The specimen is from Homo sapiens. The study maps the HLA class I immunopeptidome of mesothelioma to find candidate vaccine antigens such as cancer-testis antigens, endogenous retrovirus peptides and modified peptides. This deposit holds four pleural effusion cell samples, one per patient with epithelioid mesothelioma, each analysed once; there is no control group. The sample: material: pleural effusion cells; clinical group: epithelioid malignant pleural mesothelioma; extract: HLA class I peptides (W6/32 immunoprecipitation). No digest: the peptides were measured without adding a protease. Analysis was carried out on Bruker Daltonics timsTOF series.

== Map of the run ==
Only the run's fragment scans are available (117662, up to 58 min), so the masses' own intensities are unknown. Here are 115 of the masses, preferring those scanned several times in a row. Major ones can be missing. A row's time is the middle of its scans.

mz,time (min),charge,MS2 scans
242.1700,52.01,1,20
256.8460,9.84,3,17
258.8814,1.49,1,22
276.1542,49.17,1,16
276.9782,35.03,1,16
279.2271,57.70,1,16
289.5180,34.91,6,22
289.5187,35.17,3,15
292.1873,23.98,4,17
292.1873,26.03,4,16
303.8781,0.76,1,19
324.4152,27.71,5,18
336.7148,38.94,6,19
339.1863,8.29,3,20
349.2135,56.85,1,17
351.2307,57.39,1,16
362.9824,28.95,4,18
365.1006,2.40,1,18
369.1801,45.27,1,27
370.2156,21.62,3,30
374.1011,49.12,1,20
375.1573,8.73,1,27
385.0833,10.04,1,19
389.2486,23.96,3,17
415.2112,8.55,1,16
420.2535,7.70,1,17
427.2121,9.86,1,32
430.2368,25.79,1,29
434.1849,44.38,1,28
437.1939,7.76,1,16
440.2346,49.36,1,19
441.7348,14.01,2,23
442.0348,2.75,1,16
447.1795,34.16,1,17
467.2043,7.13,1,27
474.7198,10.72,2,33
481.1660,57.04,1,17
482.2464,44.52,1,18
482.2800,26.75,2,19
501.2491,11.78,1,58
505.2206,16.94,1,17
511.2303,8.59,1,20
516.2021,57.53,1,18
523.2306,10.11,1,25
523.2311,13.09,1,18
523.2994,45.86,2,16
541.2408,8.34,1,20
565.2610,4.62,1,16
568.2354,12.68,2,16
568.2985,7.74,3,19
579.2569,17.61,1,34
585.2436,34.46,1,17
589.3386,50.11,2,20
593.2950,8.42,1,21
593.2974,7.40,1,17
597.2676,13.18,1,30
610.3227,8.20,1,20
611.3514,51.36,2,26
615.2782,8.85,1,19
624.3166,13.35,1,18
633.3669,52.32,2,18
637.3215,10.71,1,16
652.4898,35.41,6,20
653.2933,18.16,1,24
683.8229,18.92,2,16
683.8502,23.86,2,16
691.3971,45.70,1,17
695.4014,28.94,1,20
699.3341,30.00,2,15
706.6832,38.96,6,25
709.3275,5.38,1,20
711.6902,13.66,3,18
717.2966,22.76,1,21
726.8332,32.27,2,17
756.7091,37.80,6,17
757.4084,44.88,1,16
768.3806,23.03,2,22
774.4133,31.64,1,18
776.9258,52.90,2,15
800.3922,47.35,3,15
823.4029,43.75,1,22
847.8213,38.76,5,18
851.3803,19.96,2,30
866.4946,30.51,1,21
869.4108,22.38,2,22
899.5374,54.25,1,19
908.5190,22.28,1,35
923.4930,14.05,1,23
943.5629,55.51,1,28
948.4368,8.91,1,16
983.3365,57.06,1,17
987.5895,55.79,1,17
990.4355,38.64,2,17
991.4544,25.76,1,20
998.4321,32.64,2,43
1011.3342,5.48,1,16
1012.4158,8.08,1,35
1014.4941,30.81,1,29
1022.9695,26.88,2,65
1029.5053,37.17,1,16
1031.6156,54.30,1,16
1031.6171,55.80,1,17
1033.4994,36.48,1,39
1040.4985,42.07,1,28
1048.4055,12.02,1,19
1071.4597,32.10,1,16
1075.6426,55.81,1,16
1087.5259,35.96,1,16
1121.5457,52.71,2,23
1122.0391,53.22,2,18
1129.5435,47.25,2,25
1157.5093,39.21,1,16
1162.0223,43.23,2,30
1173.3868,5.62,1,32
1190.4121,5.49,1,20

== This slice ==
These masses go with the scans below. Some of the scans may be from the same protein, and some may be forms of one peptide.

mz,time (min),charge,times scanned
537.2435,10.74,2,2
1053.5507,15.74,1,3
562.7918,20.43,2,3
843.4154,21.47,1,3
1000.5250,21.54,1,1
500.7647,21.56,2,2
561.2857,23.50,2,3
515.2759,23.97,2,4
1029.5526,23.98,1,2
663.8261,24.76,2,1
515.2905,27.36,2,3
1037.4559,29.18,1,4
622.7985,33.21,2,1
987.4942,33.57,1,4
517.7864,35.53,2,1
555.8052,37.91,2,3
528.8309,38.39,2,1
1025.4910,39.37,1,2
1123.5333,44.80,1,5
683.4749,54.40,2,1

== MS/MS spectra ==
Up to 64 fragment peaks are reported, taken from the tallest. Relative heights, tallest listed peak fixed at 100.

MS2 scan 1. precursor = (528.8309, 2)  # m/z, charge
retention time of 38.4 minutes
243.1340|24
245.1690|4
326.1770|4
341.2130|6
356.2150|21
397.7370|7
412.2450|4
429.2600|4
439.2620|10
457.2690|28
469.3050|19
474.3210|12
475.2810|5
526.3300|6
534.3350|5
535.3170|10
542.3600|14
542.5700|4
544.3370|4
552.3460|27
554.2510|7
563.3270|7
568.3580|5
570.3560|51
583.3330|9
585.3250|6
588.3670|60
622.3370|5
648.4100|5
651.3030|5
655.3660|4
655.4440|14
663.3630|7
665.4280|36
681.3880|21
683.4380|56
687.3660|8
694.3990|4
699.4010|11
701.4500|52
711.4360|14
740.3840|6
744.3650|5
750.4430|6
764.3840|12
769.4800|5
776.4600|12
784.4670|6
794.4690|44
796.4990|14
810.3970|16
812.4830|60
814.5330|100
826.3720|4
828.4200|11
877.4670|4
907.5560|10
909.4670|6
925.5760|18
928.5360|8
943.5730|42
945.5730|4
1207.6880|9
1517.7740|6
Fragment annotation:
474.32 → y4
588.37 → y5
701.45 → y6
814.53 → y7
943.57 → y8
243.13 → b2
356.22 → b3
469.31 → b4
583.33 → b5
711.44 → b6
812.48 → b7
925.58 → b8
570.36 → y5-H2O
683.44 → y6-H2O
694.40 → b6-NH3
794.47 → b7-H2O
397.74 → b7-H2O 2+
907.56 → b8-H2O
341.21 → int IIN
457.27 → int INKT
What it could be:
* IEIINKTIL (confidence 99%)

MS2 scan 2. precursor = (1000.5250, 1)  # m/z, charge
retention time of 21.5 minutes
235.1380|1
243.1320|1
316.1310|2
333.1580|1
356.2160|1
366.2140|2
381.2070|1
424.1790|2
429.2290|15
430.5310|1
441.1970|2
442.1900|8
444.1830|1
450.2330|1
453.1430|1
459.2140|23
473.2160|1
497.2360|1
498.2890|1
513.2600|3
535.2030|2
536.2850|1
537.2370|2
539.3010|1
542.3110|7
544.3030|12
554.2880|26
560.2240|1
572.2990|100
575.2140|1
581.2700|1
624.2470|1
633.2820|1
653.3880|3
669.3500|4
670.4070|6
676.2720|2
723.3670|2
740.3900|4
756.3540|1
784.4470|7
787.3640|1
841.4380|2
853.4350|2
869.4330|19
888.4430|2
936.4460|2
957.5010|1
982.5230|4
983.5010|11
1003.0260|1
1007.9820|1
Fragment annotation:
429.23 → y4
542.31 → y5
670.41 → y6
784.45 → y7
459.21 → b4
572.30 → b5
669.35 → b6
740.39 → b7
869.43 → b8
243.13 → y2-H2O
653.39 → y6-NH3
441.20 → b4-H2O
442.19 → b4-NH3
554.29 → b5-H2O
723.37 → b7-NH3
544.30 → a5
841.44 → a8
982.52 → parent-H2O
983.50 → parent-NH3
What it could be:
* SENKLPAEL (confidence 99%)

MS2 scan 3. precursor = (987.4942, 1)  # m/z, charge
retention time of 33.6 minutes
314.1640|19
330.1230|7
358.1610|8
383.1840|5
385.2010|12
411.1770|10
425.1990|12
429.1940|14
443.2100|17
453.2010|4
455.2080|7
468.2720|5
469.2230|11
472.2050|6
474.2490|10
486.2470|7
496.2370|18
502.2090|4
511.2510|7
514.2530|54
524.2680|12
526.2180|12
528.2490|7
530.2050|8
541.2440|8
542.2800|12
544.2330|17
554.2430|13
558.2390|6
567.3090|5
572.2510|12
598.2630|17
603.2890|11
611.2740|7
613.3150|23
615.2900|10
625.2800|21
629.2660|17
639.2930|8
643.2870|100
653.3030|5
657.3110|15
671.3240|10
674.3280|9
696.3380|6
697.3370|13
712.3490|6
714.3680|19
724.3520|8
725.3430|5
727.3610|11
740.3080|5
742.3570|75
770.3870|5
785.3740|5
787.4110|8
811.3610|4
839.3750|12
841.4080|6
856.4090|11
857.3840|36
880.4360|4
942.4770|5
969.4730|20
Fragment annotation:
474.25 → y4
603.29 → y5
674.33 → y6
787.41 → y7
314.16 → b3
385.20 → b4
514.25 → b5
643.29 → b6
742.36 → b7
856.41 → b8
657.31 → y6-NH3
770.39 → y7-NH3
496.24 → b5-H2O
625.28 → b6-H2O
724.35 → b7-H2O
839.38 → b8-NH3
486.25 → a5
615.29 → a6
714.37 → a7
969.47 → parent-H2O
330.12 → int AEE
358.16 → int EEV
429.19 → int AEEV
443.21 → int ELAE
472.21 → int EEVN
725.34 → b7-H2O iso1
What it could be:
* AELAEEVNL (confidence 99%)

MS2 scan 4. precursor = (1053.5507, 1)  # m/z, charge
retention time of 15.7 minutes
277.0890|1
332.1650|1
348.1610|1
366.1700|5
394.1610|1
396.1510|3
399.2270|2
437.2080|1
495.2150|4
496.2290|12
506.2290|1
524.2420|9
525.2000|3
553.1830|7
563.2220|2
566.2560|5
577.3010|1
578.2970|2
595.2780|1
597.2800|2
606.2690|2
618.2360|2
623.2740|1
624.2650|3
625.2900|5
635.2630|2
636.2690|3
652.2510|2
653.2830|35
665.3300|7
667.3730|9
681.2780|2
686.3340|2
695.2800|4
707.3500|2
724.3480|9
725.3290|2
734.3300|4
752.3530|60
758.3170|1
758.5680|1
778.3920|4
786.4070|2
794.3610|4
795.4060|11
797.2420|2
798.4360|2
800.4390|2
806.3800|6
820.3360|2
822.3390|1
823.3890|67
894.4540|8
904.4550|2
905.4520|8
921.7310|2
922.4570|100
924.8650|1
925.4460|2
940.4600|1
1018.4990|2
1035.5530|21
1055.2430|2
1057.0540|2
Fragment annotation:
667.37 → y6
524.24 → b4
653.28 → b5
752.35 → b6
823.39 → b7
922.46 → b8
506.23 → b4-H2O
904.46 → b8-H2O
625.29 → a5
724.35 → a6
894.45 → a8
348.16 → int HEV-H2O
366.17 → int HEV
396.15 → int EEH
399.23 → int EVAV
437.21 → int HEVA
495.22 → int EHEV
What it could be:
* KEEHEVAVL (confidence 99%)

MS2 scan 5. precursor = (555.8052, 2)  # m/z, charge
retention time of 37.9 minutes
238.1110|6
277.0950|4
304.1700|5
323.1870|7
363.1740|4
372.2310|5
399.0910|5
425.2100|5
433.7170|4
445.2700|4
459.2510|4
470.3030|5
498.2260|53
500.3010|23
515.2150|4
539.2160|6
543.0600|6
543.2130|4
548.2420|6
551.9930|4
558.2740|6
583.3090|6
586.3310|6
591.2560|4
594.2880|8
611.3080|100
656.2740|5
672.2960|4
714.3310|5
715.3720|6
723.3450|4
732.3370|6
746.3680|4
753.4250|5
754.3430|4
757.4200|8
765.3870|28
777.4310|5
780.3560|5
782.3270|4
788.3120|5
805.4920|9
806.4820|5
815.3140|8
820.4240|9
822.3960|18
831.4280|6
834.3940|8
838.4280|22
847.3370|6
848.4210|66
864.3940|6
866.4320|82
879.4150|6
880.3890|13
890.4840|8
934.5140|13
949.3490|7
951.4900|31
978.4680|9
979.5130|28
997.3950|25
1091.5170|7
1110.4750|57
Fragment annotation:
500.30 → y5
498.23 → b4
611.31 → b5
765.39 → b7
866.43 → b8
433.72 → b8 2+
979.51 → b9
594.29 → b5-NH3
848.42 → b8-H2O
425.21 → b8-NH3 2+
583.31 → a5
838.43 → a8
What it could be:
* REPDLPGTLL (confidence 99%)

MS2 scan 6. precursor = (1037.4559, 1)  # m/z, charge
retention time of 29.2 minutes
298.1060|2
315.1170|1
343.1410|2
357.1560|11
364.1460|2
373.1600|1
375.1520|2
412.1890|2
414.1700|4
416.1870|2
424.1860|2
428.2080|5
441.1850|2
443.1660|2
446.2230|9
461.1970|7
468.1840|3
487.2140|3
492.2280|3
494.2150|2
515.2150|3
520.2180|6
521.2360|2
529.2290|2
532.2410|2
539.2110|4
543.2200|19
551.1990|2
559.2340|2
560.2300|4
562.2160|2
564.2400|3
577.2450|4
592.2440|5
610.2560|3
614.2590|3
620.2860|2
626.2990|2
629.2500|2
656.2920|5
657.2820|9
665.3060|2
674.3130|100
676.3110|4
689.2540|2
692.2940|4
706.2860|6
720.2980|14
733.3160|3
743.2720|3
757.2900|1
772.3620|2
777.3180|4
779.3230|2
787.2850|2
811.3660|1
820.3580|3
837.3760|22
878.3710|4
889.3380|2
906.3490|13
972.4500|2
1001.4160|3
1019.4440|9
Fragment annotation:
446.22 → y4
577.25 → y5
674.31 → y6
837.38 → y7
364.15 → b3
461.20 → b4
592.24 → b5
720.30 → b6
777.32 → b7
906.35 → b8
428.21 → y4-H2O
560.23 → y5-NH3
656.29 → y6-H2O
657.28 → y6-NH3
820.36 → y7-NH3
889.34 → b8-NH3
564.24 → a5
692.29 → a6
878.37 → a8
1019.44 → parent-H2O
357.16 → int PMQ
520.22 → int YPMQ
543.22 → int PMQGE
What it could be:
* AEYPMQGEL (confidence 99%)

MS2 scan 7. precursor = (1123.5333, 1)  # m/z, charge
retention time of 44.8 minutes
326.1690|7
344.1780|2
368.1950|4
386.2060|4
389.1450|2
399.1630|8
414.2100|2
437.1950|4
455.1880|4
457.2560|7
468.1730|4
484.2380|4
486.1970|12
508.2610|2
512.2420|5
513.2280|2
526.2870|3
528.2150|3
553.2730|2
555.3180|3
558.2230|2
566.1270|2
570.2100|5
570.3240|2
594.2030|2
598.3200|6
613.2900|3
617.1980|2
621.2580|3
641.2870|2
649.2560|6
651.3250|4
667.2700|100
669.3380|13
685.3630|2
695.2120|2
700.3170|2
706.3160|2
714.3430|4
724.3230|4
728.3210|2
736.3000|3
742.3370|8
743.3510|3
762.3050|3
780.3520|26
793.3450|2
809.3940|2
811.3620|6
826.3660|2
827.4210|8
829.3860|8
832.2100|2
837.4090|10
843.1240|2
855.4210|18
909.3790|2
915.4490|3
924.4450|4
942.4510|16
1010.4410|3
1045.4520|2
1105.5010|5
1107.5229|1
Fragment annotation:
455.19 → y3
570.21 → y4
667.27 → y5
780.35 → y6
909.38 → y7
1010.44 → y8
344.18 → b3
457.26 → b4
669.34 → b6
855.42 → b7
942.45 → b8
649.26 → y5-H2O
651.33 → b6-H2O
837.41 → b7-H2O
924.45 → b8-H2O
827.42 → a7
1105.50 → parent-H2O
326.17 → int LPD
389.15 → int DWS
399.16 → int PDW
486.20 → int PDWS
512.24 → int LPDW
What it could be:
* LTELPDWSY (confidence 99%)

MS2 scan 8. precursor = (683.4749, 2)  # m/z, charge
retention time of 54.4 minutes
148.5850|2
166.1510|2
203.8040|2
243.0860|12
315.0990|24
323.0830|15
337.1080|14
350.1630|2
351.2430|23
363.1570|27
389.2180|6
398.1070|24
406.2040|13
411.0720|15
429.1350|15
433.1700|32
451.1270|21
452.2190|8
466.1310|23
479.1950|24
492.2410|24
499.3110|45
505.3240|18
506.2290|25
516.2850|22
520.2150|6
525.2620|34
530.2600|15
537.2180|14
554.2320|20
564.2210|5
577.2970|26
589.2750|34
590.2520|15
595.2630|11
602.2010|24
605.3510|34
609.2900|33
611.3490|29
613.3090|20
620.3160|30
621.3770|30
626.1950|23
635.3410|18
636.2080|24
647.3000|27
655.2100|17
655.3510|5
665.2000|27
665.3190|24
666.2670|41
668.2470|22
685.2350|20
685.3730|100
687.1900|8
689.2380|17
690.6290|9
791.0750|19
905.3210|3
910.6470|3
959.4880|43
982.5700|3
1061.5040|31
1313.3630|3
Fragment annotation: no assignments
What it could be: unknown

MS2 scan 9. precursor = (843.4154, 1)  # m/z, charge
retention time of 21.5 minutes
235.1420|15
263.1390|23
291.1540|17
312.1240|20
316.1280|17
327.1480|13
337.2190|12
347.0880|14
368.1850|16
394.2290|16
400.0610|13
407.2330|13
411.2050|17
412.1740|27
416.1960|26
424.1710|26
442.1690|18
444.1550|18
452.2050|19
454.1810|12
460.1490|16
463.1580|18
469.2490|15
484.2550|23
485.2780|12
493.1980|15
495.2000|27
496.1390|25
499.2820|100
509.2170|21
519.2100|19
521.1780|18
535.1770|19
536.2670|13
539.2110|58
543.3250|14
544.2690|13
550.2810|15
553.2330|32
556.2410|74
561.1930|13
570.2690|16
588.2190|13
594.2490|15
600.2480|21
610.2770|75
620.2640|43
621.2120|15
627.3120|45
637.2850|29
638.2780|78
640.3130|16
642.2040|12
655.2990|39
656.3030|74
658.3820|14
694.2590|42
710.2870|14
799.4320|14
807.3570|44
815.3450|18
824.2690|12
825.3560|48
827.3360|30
Fragment annotation:
499.28 → y5
556.24 → b6
655.30 → b7
640.31 → y7-NH3
424.17 → b5-H2O
539.21 → b6-NH3
637.29 → b7-H2O
638.28 → b7-NH3
627.31 → a7
What it could be:
* GETGPNVGL (confidence 70%)
* QSEPNVAV (confidence 15%)
More than one sequence is compatible with the scan.

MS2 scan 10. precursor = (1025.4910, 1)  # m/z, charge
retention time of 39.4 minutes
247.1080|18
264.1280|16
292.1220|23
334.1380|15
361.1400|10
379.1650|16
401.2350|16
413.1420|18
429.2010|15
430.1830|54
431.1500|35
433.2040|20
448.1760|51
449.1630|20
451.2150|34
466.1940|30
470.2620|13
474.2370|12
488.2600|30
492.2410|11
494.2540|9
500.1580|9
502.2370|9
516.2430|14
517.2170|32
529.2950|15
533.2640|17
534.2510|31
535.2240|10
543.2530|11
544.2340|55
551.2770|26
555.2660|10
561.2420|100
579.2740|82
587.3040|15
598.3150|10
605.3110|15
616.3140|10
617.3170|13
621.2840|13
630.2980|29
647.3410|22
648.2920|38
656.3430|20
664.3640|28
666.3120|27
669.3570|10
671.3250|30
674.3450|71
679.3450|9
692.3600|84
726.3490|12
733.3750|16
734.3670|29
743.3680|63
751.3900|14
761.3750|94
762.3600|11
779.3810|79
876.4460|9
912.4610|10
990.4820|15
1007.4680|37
Fragment annotation:
247.11 → y2
334.14 → y3
647.34 → y6
734.37 → y7
292.12 → b2
379.17 → b3
466.19 → b4
579.27 → b5
692.36 → b6
779.38 → b7
876.45 → b8
429.20 → y4-H2O
448.18 → b4-H2O
449.16 → b4-NH3
561.24 → b5-H2O
674.35 → b6-H2O
761.38 → b7-H2O
762.36 → b7-NH3
264.13 → a2
551.28 → a5
664.36 → a6
751.39 → a7
1007.47 → parent-H2O
401.24 → int SSLL
451.22 → int YSSL
What it could be:
* QYSSLLSPM (confidence 99%)

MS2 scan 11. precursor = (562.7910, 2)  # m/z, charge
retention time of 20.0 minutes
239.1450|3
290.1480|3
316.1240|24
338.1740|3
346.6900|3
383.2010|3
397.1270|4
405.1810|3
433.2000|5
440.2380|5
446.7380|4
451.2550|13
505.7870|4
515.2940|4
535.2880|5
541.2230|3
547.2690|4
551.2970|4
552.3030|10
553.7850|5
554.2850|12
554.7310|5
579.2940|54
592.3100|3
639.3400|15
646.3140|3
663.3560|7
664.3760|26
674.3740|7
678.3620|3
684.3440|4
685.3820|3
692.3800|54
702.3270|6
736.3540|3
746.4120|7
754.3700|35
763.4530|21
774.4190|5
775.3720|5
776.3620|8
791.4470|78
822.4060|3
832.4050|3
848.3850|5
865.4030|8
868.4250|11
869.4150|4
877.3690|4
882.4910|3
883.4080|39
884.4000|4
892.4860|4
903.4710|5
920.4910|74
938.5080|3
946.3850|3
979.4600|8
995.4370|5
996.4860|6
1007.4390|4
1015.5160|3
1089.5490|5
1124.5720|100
Fragment annotation:
433.20 → y3
754.37 → y6
868.43 → y7
996.49 → y8
579.29 → b5
290.15 → b5 2+
692.38 → b6
346.69 → b6 2+
791.45 → b7
920.49 → b8
316.12 → y2-H2O
736.35 → y6-H2O
979.46 → y8-NH3
239.15 → b2-H2O
674.37 → b6-H2O
338.17 → b6-NH3 2+
774.42 → b7-NH3
903.47 → b8-NH3
551.30 → a5
664.38 → a6
763.45 → a7
892.49 → a8
553.79 → parent-H2O 2+
554.29 → parent-NH3 2+
1124.57 → parent
869.42 → y7 iso1
What it could be:
* KQNAHIVEW (confidence 99%)

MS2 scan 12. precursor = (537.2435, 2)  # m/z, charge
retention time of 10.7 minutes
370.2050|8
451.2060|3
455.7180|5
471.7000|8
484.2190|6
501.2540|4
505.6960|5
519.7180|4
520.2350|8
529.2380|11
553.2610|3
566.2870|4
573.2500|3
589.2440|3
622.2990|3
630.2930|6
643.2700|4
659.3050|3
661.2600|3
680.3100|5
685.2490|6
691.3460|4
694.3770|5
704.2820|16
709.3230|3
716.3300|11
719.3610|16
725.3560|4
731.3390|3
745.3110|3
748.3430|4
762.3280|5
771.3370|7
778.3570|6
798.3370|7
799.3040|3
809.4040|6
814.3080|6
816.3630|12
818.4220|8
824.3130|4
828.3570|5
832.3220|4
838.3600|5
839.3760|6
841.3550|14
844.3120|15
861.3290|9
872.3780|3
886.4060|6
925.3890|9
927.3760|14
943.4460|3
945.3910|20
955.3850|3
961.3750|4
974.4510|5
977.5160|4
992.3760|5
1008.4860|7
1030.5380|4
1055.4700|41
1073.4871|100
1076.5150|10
Fragment annotation:
370.21 → y3
501.25 → y4
630.29 → y5
745.31 → y6
816.36 → y7
945.39 → y8
573.25 → b5
704.28 → b6
841.36 → b7
471.70 → b8 2+
798.34 → y7-H2O
927.38 → y8-H2O
824.31 → b7-NH3
925.39 → b8-NH3
1073.49 → parent
What it could be:
* KEADEMHTL (confidence 99%)

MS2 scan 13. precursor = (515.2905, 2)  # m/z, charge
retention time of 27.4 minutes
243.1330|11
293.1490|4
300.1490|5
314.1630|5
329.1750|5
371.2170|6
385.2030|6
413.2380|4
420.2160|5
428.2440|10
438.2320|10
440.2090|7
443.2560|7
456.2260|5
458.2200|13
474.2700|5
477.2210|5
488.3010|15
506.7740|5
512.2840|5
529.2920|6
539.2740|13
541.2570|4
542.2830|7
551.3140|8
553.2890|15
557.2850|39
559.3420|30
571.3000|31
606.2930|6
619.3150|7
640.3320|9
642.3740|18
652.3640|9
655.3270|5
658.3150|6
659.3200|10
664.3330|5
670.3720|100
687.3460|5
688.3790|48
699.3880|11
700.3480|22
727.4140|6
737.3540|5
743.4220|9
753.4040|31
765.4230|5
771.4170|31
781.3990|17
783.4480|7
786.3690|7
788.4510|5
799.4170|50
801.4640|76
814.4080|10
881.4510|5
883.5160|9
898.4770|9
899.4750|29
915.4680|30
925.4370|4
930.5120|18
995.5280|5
Fragment annotation:
488.30 → y4
559.34 → y5
688.38 → y6
801.46 → y7
930.51 → y8
542.28 → b5
670.37 → b6
799.42 → b7
898.48 → b8
783.45 → y7-H2O
652.36 → b6-H2O
781.40 → b7-H2O
881.45 → b8-NH3
642.37 → a6
506.77 → parent-NH3 2+
243.13 → int EL
314.16 → int LEA
329.18 → int EAK
458.22 → int EAKE
What it could be:
* VELEAKEVL (confidence 99%)
Likely interfering peptide: KEIGELTQL (2+, m/z 515.79): b4 428.24, b5 557.29, b7 771.42, b8 899.48

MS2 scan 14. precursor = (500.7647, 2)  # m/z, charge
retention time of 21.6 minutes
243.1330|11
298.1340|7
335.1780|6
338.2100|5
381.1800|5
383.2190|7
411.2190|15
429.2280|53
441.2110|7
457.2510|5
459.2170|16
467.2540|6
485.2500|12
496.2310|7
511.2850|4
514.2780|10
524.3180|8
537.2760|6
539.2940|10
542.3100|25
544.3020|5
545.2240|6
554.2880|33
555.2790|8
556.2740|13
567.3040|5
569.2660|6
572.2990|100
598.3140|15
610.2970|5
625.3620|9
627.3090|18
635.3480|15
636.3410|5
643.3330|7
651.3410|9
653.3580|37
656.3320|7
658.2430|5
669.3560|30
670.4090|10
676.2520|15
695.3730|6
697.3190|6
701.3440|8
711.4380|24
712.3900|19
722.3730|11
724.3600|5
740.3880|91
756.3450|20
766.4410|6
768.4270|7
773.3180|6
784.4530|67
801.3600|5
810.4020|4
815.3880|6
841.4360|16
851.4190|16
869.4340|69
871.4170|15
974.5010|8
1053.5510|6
The same neutral mass as scan 2, at another charge and at about the same time. The peaks in common include that scan's b5, b6, b7, b8, y4, y5, y6 and y7.
Fragment annotation:
429.23 → y4
542.31 → y5
670.41 → y6
784.45 → y7
457.25 → y8 2+
459.22 → b4
572.30 → b5
669.36 → b6
335.18 → b6 2+
740.39 → b7
869.43 → b8
243.13 → y2-H2O
411.22 → y4-H2O
766.44 → y7-H2O
441.21 → b4-H2O
554.29 → b5-H2O
555.28 → b5-NH3
651.34 → b6-H2O
722.37 → b7-H2O
851.42 → b8-H2O
544.30 → a5
712.39 → a7
841.44 → a8
298.13 → int PAE
What it could be:
* SENKLPAEL (confidence 99%)
Likely interfering peptide: GEDDKMPPL (2+, m/z 501.23): b5 545.22, b6 676.25, b7 773.32, y7 815.39

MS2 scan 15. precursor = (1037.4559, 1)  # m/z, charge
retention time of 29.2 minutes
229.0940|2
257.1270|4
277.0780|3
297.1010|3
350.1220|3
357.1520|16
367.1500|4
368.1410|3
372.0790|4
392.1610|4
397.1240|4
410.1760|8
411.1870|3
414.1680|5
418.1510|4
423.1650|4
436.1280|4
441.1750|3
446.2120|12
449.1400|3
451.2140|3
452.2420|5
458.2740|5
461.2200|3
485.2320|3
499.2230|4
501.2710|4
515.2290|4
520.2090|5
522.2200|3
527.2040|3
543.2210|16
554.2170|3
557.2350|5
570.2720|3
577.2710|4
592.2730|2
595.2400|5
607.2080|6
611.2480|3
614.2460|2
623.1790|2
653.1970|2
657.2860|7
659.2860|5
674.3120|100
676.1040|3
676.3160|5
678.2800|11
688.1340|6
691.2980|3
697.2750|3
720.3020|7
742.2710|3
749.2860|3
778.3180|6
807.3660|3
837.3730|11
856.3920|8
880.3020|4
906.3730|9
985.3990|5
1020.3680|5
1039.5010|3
Same precursor as scan 6 and at about the same time. The peaks in common include that scan's b6, y4, y6 and y7.
Fragment annotation:
446.21 → y4
577.27 → y5
674.31 → y6
837.37 → y7
461.22 → b4
720.30 → b6
906.37 → b8
657.29 → y6-NH3
392.16 → int YPM
543.22 → int PMQGE
What it could be:
* AEYPMQGEL (confidence 99%)

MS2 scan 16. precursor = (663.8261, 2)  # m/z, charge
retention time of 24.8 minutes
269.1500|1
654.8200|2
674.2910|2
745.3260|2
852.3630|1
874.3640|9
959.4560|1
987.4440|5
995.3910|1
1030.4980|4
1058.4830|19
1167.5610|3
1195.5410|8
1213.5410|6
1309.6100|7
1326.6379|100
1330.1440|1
Fragment annotation:
674.29 → b5
745.33 → b6
874.36 → b7
987.44 → b8
1058.48 → b9
1195.54 → b10
959.46 → a8
1030.50 → a9
1167.56 → a10
654.82 → parent-H2O 2+
1326.64 → parent
What it could be:
* REQMEAEIAHL (confidence 99%)

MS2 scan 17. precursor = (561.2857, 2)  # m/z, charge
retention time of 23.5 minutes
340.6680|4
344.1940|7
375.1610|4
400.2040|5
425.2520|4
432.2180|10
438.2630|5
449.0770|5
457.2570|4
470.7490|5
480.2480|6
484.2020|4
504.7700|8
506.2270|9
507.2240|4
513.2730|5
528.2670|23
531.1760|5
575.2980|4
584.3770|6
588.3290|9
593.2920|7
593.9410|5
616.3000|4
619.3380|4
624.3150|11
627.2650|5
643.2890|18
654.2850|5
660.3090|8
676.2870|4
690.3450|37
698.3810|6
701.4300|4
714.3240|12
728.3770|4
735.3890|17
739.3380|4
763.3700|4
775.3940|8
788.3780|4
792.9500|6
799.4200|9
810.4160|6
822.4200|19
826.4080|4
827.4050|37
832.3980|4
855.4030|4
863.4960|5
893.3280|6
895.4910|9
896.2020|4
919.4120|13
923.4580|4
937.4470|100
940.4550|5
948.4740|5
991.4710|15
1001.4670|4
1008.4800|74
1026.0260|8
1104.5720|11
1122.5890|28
Fragment annotation:
432.22 → y3
588.33 → y4
735.39 → y5
822.42 → y6
937.45 → y7
1008.48 → y8
690.35 → b6
827.41 → b7
470.75 → b8 2+
991.47 → y8-NH3
923.46 → b8-NH3
799.42 → a7
506.23 → int DSFR
528.27 → int SFRH
507.22 → int DSFR iso1
What it could be:
* LADSFRHLY (confidence 99%)

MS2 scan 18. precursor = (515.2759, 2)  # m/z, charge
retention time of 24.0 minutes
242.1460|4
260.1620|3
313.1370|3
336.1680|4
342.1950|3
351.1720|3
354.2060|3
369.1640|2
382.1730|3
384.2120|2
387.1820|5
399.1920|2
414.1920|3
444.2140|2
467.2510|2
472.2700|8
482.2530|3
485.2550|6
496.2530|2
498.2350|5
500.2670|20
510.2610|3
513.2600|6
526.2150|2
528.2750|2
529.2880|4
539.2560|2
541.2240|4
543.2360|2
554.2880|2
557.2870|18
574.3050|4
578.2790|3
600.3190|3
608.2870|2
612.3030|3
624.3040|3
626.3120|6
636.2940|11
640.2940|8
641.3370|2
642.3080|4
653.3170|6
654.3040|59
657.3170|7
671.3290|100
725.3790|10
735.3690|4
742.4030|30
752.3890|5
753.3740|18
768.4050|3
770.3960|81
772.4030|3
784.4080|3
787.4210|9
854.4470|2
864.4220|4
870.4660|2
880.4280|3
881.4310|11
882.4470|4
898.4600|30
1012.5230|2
Fragment annotation:
772.40 → y7
387.18 → b3
500.27 → b4
557.29 → b5
671.33 → b6
336.17 → b6 2+
770.40 → b7
898.46 → b8
242.15 → y2-H2O
342.20 → y3-NH3
513.26 → y5-NH3
482.25 → b4-H2O
653.32 → b6-H2O
654.30 → b6-NH3
752.39 → b7-H2O
753.37 → b7-NH3
881.43 → b8-NH3
472.27 → a4
529.29 → a5
742.40 → a7
870.47 → a8
399.19 → int GNVQ
414.19 → int EIGN
882.45 → b8-NH3 iso1
What it could be:
* KEEIGNVQL (confidence 99%)

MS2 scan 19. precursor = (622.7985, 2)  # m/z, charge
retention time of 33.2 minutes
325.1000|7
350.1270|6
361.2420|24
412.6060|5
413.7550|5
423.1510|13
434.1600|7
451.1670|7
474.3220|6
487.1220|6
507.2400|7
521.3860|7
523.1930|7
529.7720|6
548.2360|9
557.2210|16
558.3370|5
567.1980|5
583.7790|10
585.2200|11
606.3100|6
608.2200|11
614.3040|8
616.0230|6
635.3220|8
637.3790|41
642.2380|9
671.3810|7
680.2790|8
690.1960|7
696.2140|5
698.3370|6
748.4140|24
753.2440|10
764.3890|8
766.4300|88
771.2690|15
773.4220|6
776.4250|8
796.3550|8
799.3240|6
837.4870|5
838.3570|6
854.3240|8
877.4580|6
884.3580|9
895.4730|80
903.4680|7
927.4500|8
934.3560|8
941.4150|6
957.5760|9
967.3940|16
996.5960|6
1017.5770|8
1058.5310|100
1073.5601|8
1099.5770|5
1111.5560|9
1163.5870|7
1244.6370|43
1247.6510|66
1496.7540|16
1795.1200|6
Fragment annotation:
361.24 → y3
474.32 → y4
637.38 → y5
766.43 → y6
895.47 → y7
1058.53 → y8
529.77 → y8 2+
350.13 → b3
608.22 → b5
771.27 → b6
884.36 → b7
748.41 → y6-H2O
877.46 → y7-H2O
753.24 → b6-H2O
967.39 → b8-H2O
548.24 → b9-H2O 2+
614.30 → parent-NH3 2+
507.24 → int EYIT
585.22 → int YEEY
What it could be:
* GEYEEYITKL (confidence 99%)

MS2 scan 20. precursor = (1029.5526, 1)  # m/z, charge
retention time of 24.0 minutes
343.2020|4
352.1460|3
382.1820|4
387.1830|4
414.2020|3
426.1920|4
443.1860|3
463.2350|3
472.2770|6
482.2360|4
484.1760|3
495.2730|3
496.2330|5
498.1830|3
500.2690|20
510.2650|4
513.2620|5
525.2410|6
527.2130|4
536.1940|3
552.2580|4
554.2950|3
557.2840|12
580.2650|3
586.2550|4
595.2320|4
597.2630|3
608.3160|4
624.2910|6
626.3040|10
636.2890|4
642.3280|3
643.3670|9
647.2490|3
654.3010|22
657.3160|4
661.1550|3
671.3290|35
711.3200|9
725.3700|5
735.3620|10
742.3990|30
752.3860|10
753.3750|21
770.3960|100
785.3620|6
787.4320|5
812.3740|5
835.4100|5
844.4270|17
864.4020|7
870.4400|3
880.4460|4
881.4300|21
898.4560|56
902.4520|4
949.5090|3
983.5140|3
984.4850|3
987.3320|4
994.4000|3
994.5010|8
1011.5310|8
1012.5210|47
The same neutral mass as scan 18, in a different charge state and at about the same time. Shared peaks include that scan's b3, b4, b5, b6, b7 and b8.
Fragment annotation:
643.37 → y6
387.18 → b3
500.27 → b4
557.28 → b5
671.33 → b6
770.40 → b7
898.46 → b8
513.26 → y5-NH3
654.30 → b6-NH3
752.39 → b7-H2O
753.38 → b7-NH3
880.45 → b8-H2O
881.43 → b8-NH3
472.28 → a4
742.40 → a7
1011.53 → parent-H2O
1012.52 → parent-NH3
What it could be:
* KEEIGNVQL (confidence 99%)

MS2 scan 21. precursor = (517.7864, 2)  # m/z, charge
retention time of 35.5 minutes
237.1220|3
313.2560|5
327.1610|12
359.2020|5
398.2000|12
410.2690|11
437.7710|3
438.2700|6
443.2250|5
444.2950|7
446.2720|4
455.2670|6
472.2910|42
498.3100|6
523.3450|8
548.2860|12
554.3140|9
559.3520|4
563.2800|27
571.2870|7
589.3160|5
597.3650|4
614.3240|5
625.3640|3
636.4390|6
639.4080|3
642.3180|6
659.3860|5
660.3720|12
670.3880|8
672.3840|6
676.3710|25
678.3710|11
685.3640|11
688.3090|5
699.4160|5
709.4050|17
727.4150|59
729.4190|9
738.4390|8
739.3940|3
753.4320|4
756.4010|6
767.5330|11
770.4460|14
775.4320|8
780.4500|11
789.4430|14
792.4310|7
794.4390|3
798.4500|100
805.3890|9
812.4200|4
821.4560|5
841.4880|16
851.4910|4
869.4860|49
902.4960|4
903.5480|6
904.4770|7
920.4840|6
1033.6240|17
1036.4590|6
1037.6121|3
Fragment annotation:
237.12 → y2
563.28 → y6
676.37 → y7
359.20 → b3
472.29 → b4
670.39 → b6
727.42 → b7
798.45 → b8
869.49 → b9
455.27 → b4-NH3
709.41 → b7-H2O
780.45 → b8-H2O
851.49 → b9-H2O
444.30 → a4
699.42 → a7
770.45 → a8
841.49 → a9
327.16 → int PTGA
398.20 → int PTGAA
443.23 → int MLPT
What it could be:
* KVMLPTGAAF (confidence 99%)

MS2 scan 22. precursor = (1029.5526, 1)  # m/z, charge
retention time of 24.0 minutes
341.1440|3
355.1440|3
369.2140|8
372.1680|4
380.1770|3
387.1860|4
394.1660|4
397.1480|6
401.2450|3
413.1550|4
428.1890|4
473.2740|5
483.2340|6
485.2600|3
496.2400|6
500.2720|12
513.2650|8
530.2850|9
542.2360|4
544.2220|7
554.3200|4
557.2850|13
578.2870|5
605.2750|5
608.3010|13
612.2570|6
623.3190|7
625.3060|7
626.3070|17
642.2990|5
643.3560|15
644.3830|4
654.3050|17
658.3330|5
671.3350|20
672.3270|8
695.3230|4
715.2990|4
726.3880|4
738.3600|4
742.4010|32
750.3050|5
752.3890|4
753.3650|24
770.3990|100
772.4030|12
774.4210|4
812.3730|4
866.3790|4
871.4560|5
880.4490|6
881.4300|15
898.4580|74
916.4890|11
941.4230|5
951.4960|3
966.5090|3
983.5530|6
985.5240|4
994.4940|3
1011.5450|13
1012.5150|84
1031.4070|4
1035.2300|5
Same precursor as scan 20 and at about the same time. The peaks in common include scan 20's b3, b4, b5, b6, b7, b8 and y6.
Fragment annotation:
473.27 → y4
530.29 → y5
643.36 → y6
772.40 → y7
387.19 → b3
500.27 → b4
557.29 → b5
671.34 → b6
770.40 → b7
898.46 → b8
513.27 → y5-NH3
483.23 → b4-NH3
654.31 → b6-NH3
752.39 → b7-H2O
753.37 → b7-NH3
880.45 → b8-H2O
881.43 → b8-NH3
742.40 → a7
1011.55 → parent-H2O
1012.52 → parent-NH3
372.17 → int EEI
672.33 → b6 iso1
What it could be:
* KEEIGNVQL (confidence 99%)

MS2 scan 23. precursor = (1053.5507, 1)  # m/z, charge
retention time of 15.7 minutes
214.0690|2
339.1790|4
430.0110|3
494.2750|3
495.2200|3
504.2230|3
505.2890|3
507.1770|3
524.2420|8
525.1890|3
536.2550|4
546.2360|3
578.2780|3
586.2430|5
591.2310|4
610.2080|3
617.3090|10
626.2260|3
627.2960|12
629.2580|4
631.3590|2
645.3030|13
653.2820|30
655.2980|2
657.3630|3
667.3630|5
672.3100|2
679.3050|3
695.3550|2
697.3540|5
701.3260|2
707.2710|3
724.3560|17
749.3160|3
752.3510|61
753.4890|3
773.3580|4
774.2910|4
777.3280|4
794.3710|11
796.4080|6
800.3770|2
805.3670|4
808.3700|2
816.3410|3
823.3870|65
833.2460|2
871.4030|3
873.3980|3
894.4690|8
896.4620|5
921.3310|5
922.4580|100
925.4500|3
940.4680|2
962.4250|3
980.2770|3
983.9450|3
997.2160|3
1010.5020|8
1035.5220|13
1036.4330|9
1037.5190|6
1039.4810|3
Same precursor as scan 4 and at about the same time. Recurring here: that scan's b4, b5, b6, b7, b8 and y6.
Fragment annotation:
667.36 → y6
796.41 → y7
925.45 → y8
524.24 → b4
653.28 → b5
752.35 → b6
823.39 → b7
922.46 → b8
805.37 → b7-H2O
724.36 → a6
894.47 → a8
1035.52 → parent-H2O
495.22 → int EHEV
525.19 → int EEHE
What it could be:
* KEEHEVAVL (confidence 99%)

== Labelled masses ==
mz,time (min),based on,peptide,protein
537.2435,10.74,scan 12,KEADEMHTL,KTN1
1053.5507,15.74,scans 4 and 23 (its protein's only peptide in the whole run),KEEHEVAVL,IFITM3 (or a close relative) (rests on one peptide)
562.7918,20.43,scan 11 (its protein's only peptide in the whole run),KQNAHIVEW,PAK1IP1 (rests on one peptide)
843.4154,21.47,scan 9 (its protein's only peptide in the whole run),GETGPNVGL (uncertain),"CREB3L4, if the peptide is right (rests on one peptide)"
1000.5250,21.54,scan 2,SENKLPAEL,APEX1
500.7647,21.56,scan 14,SENKLPAEL,APEX1
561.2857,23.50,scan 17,LADSFRHLY,APEX1
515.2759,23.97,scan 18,KEEIGNVQL,KTN1
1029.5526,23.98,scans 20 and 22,KEEIGNVQL,KTN1
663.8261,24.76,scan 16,REQMEAEIAHL,KTN1
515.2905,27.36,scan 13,VELEAKEVL,KTN1
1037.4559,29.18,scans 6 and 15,AEYPMQGEL,CXXC5
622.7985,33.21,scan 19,GEYEEYITKL,OAT
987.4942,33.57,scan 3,AELAEEVNL,CCT4
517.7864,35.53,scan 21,KVMLPTGAAF,CXXC5
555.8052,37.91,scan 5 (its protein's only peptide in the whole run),REPDLPGTLL,GDPGP1 (rests on one peptide)
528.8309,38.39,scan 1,IEIINKTIL,OAT
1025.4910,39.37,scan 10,QYSSLLSPM,CCT4
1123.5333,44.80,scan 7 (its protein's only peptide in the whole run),LTELPDWSY,MRPL52 (rests on one peptide)
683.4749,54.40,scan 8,no label,-

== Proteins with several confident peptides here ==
- Scans 1 and 19: 2 peptides of Ornithine aminotransferase, mitochondrial (OAT, P04181). These scans cover residues 121-130 and 429-437 of its 439 residues.
- Scans 2, 14 and 17: 2 peptides of DNA repair nuclease/redox regulator APEX1 (APEX1, P27695). These scans cover residues 100-108 and 249-257 of its 318 residues.
- Scans 3 and 10: 2 peptides of T-complex protein 1 subunit delta (CCT4, P50991). These scans cover residues 178-186 and 359-367 of its 539 residues.
- Scans 6, 15 and 21: 2 peptides of CXXC-type zinc finger protein 5 (CXXC5, Q7LFL8). These scans cover residues 241-249 and 309-318 of its 322 residues.
- Scans 12, 13, 16, 18, 20 and 22: 4 peptides of Kinectin (KTN1, Q86UP2). These scans cover residues 412-422, 842-850, 1068-1076 and 1123-1131 of its 1357 residues.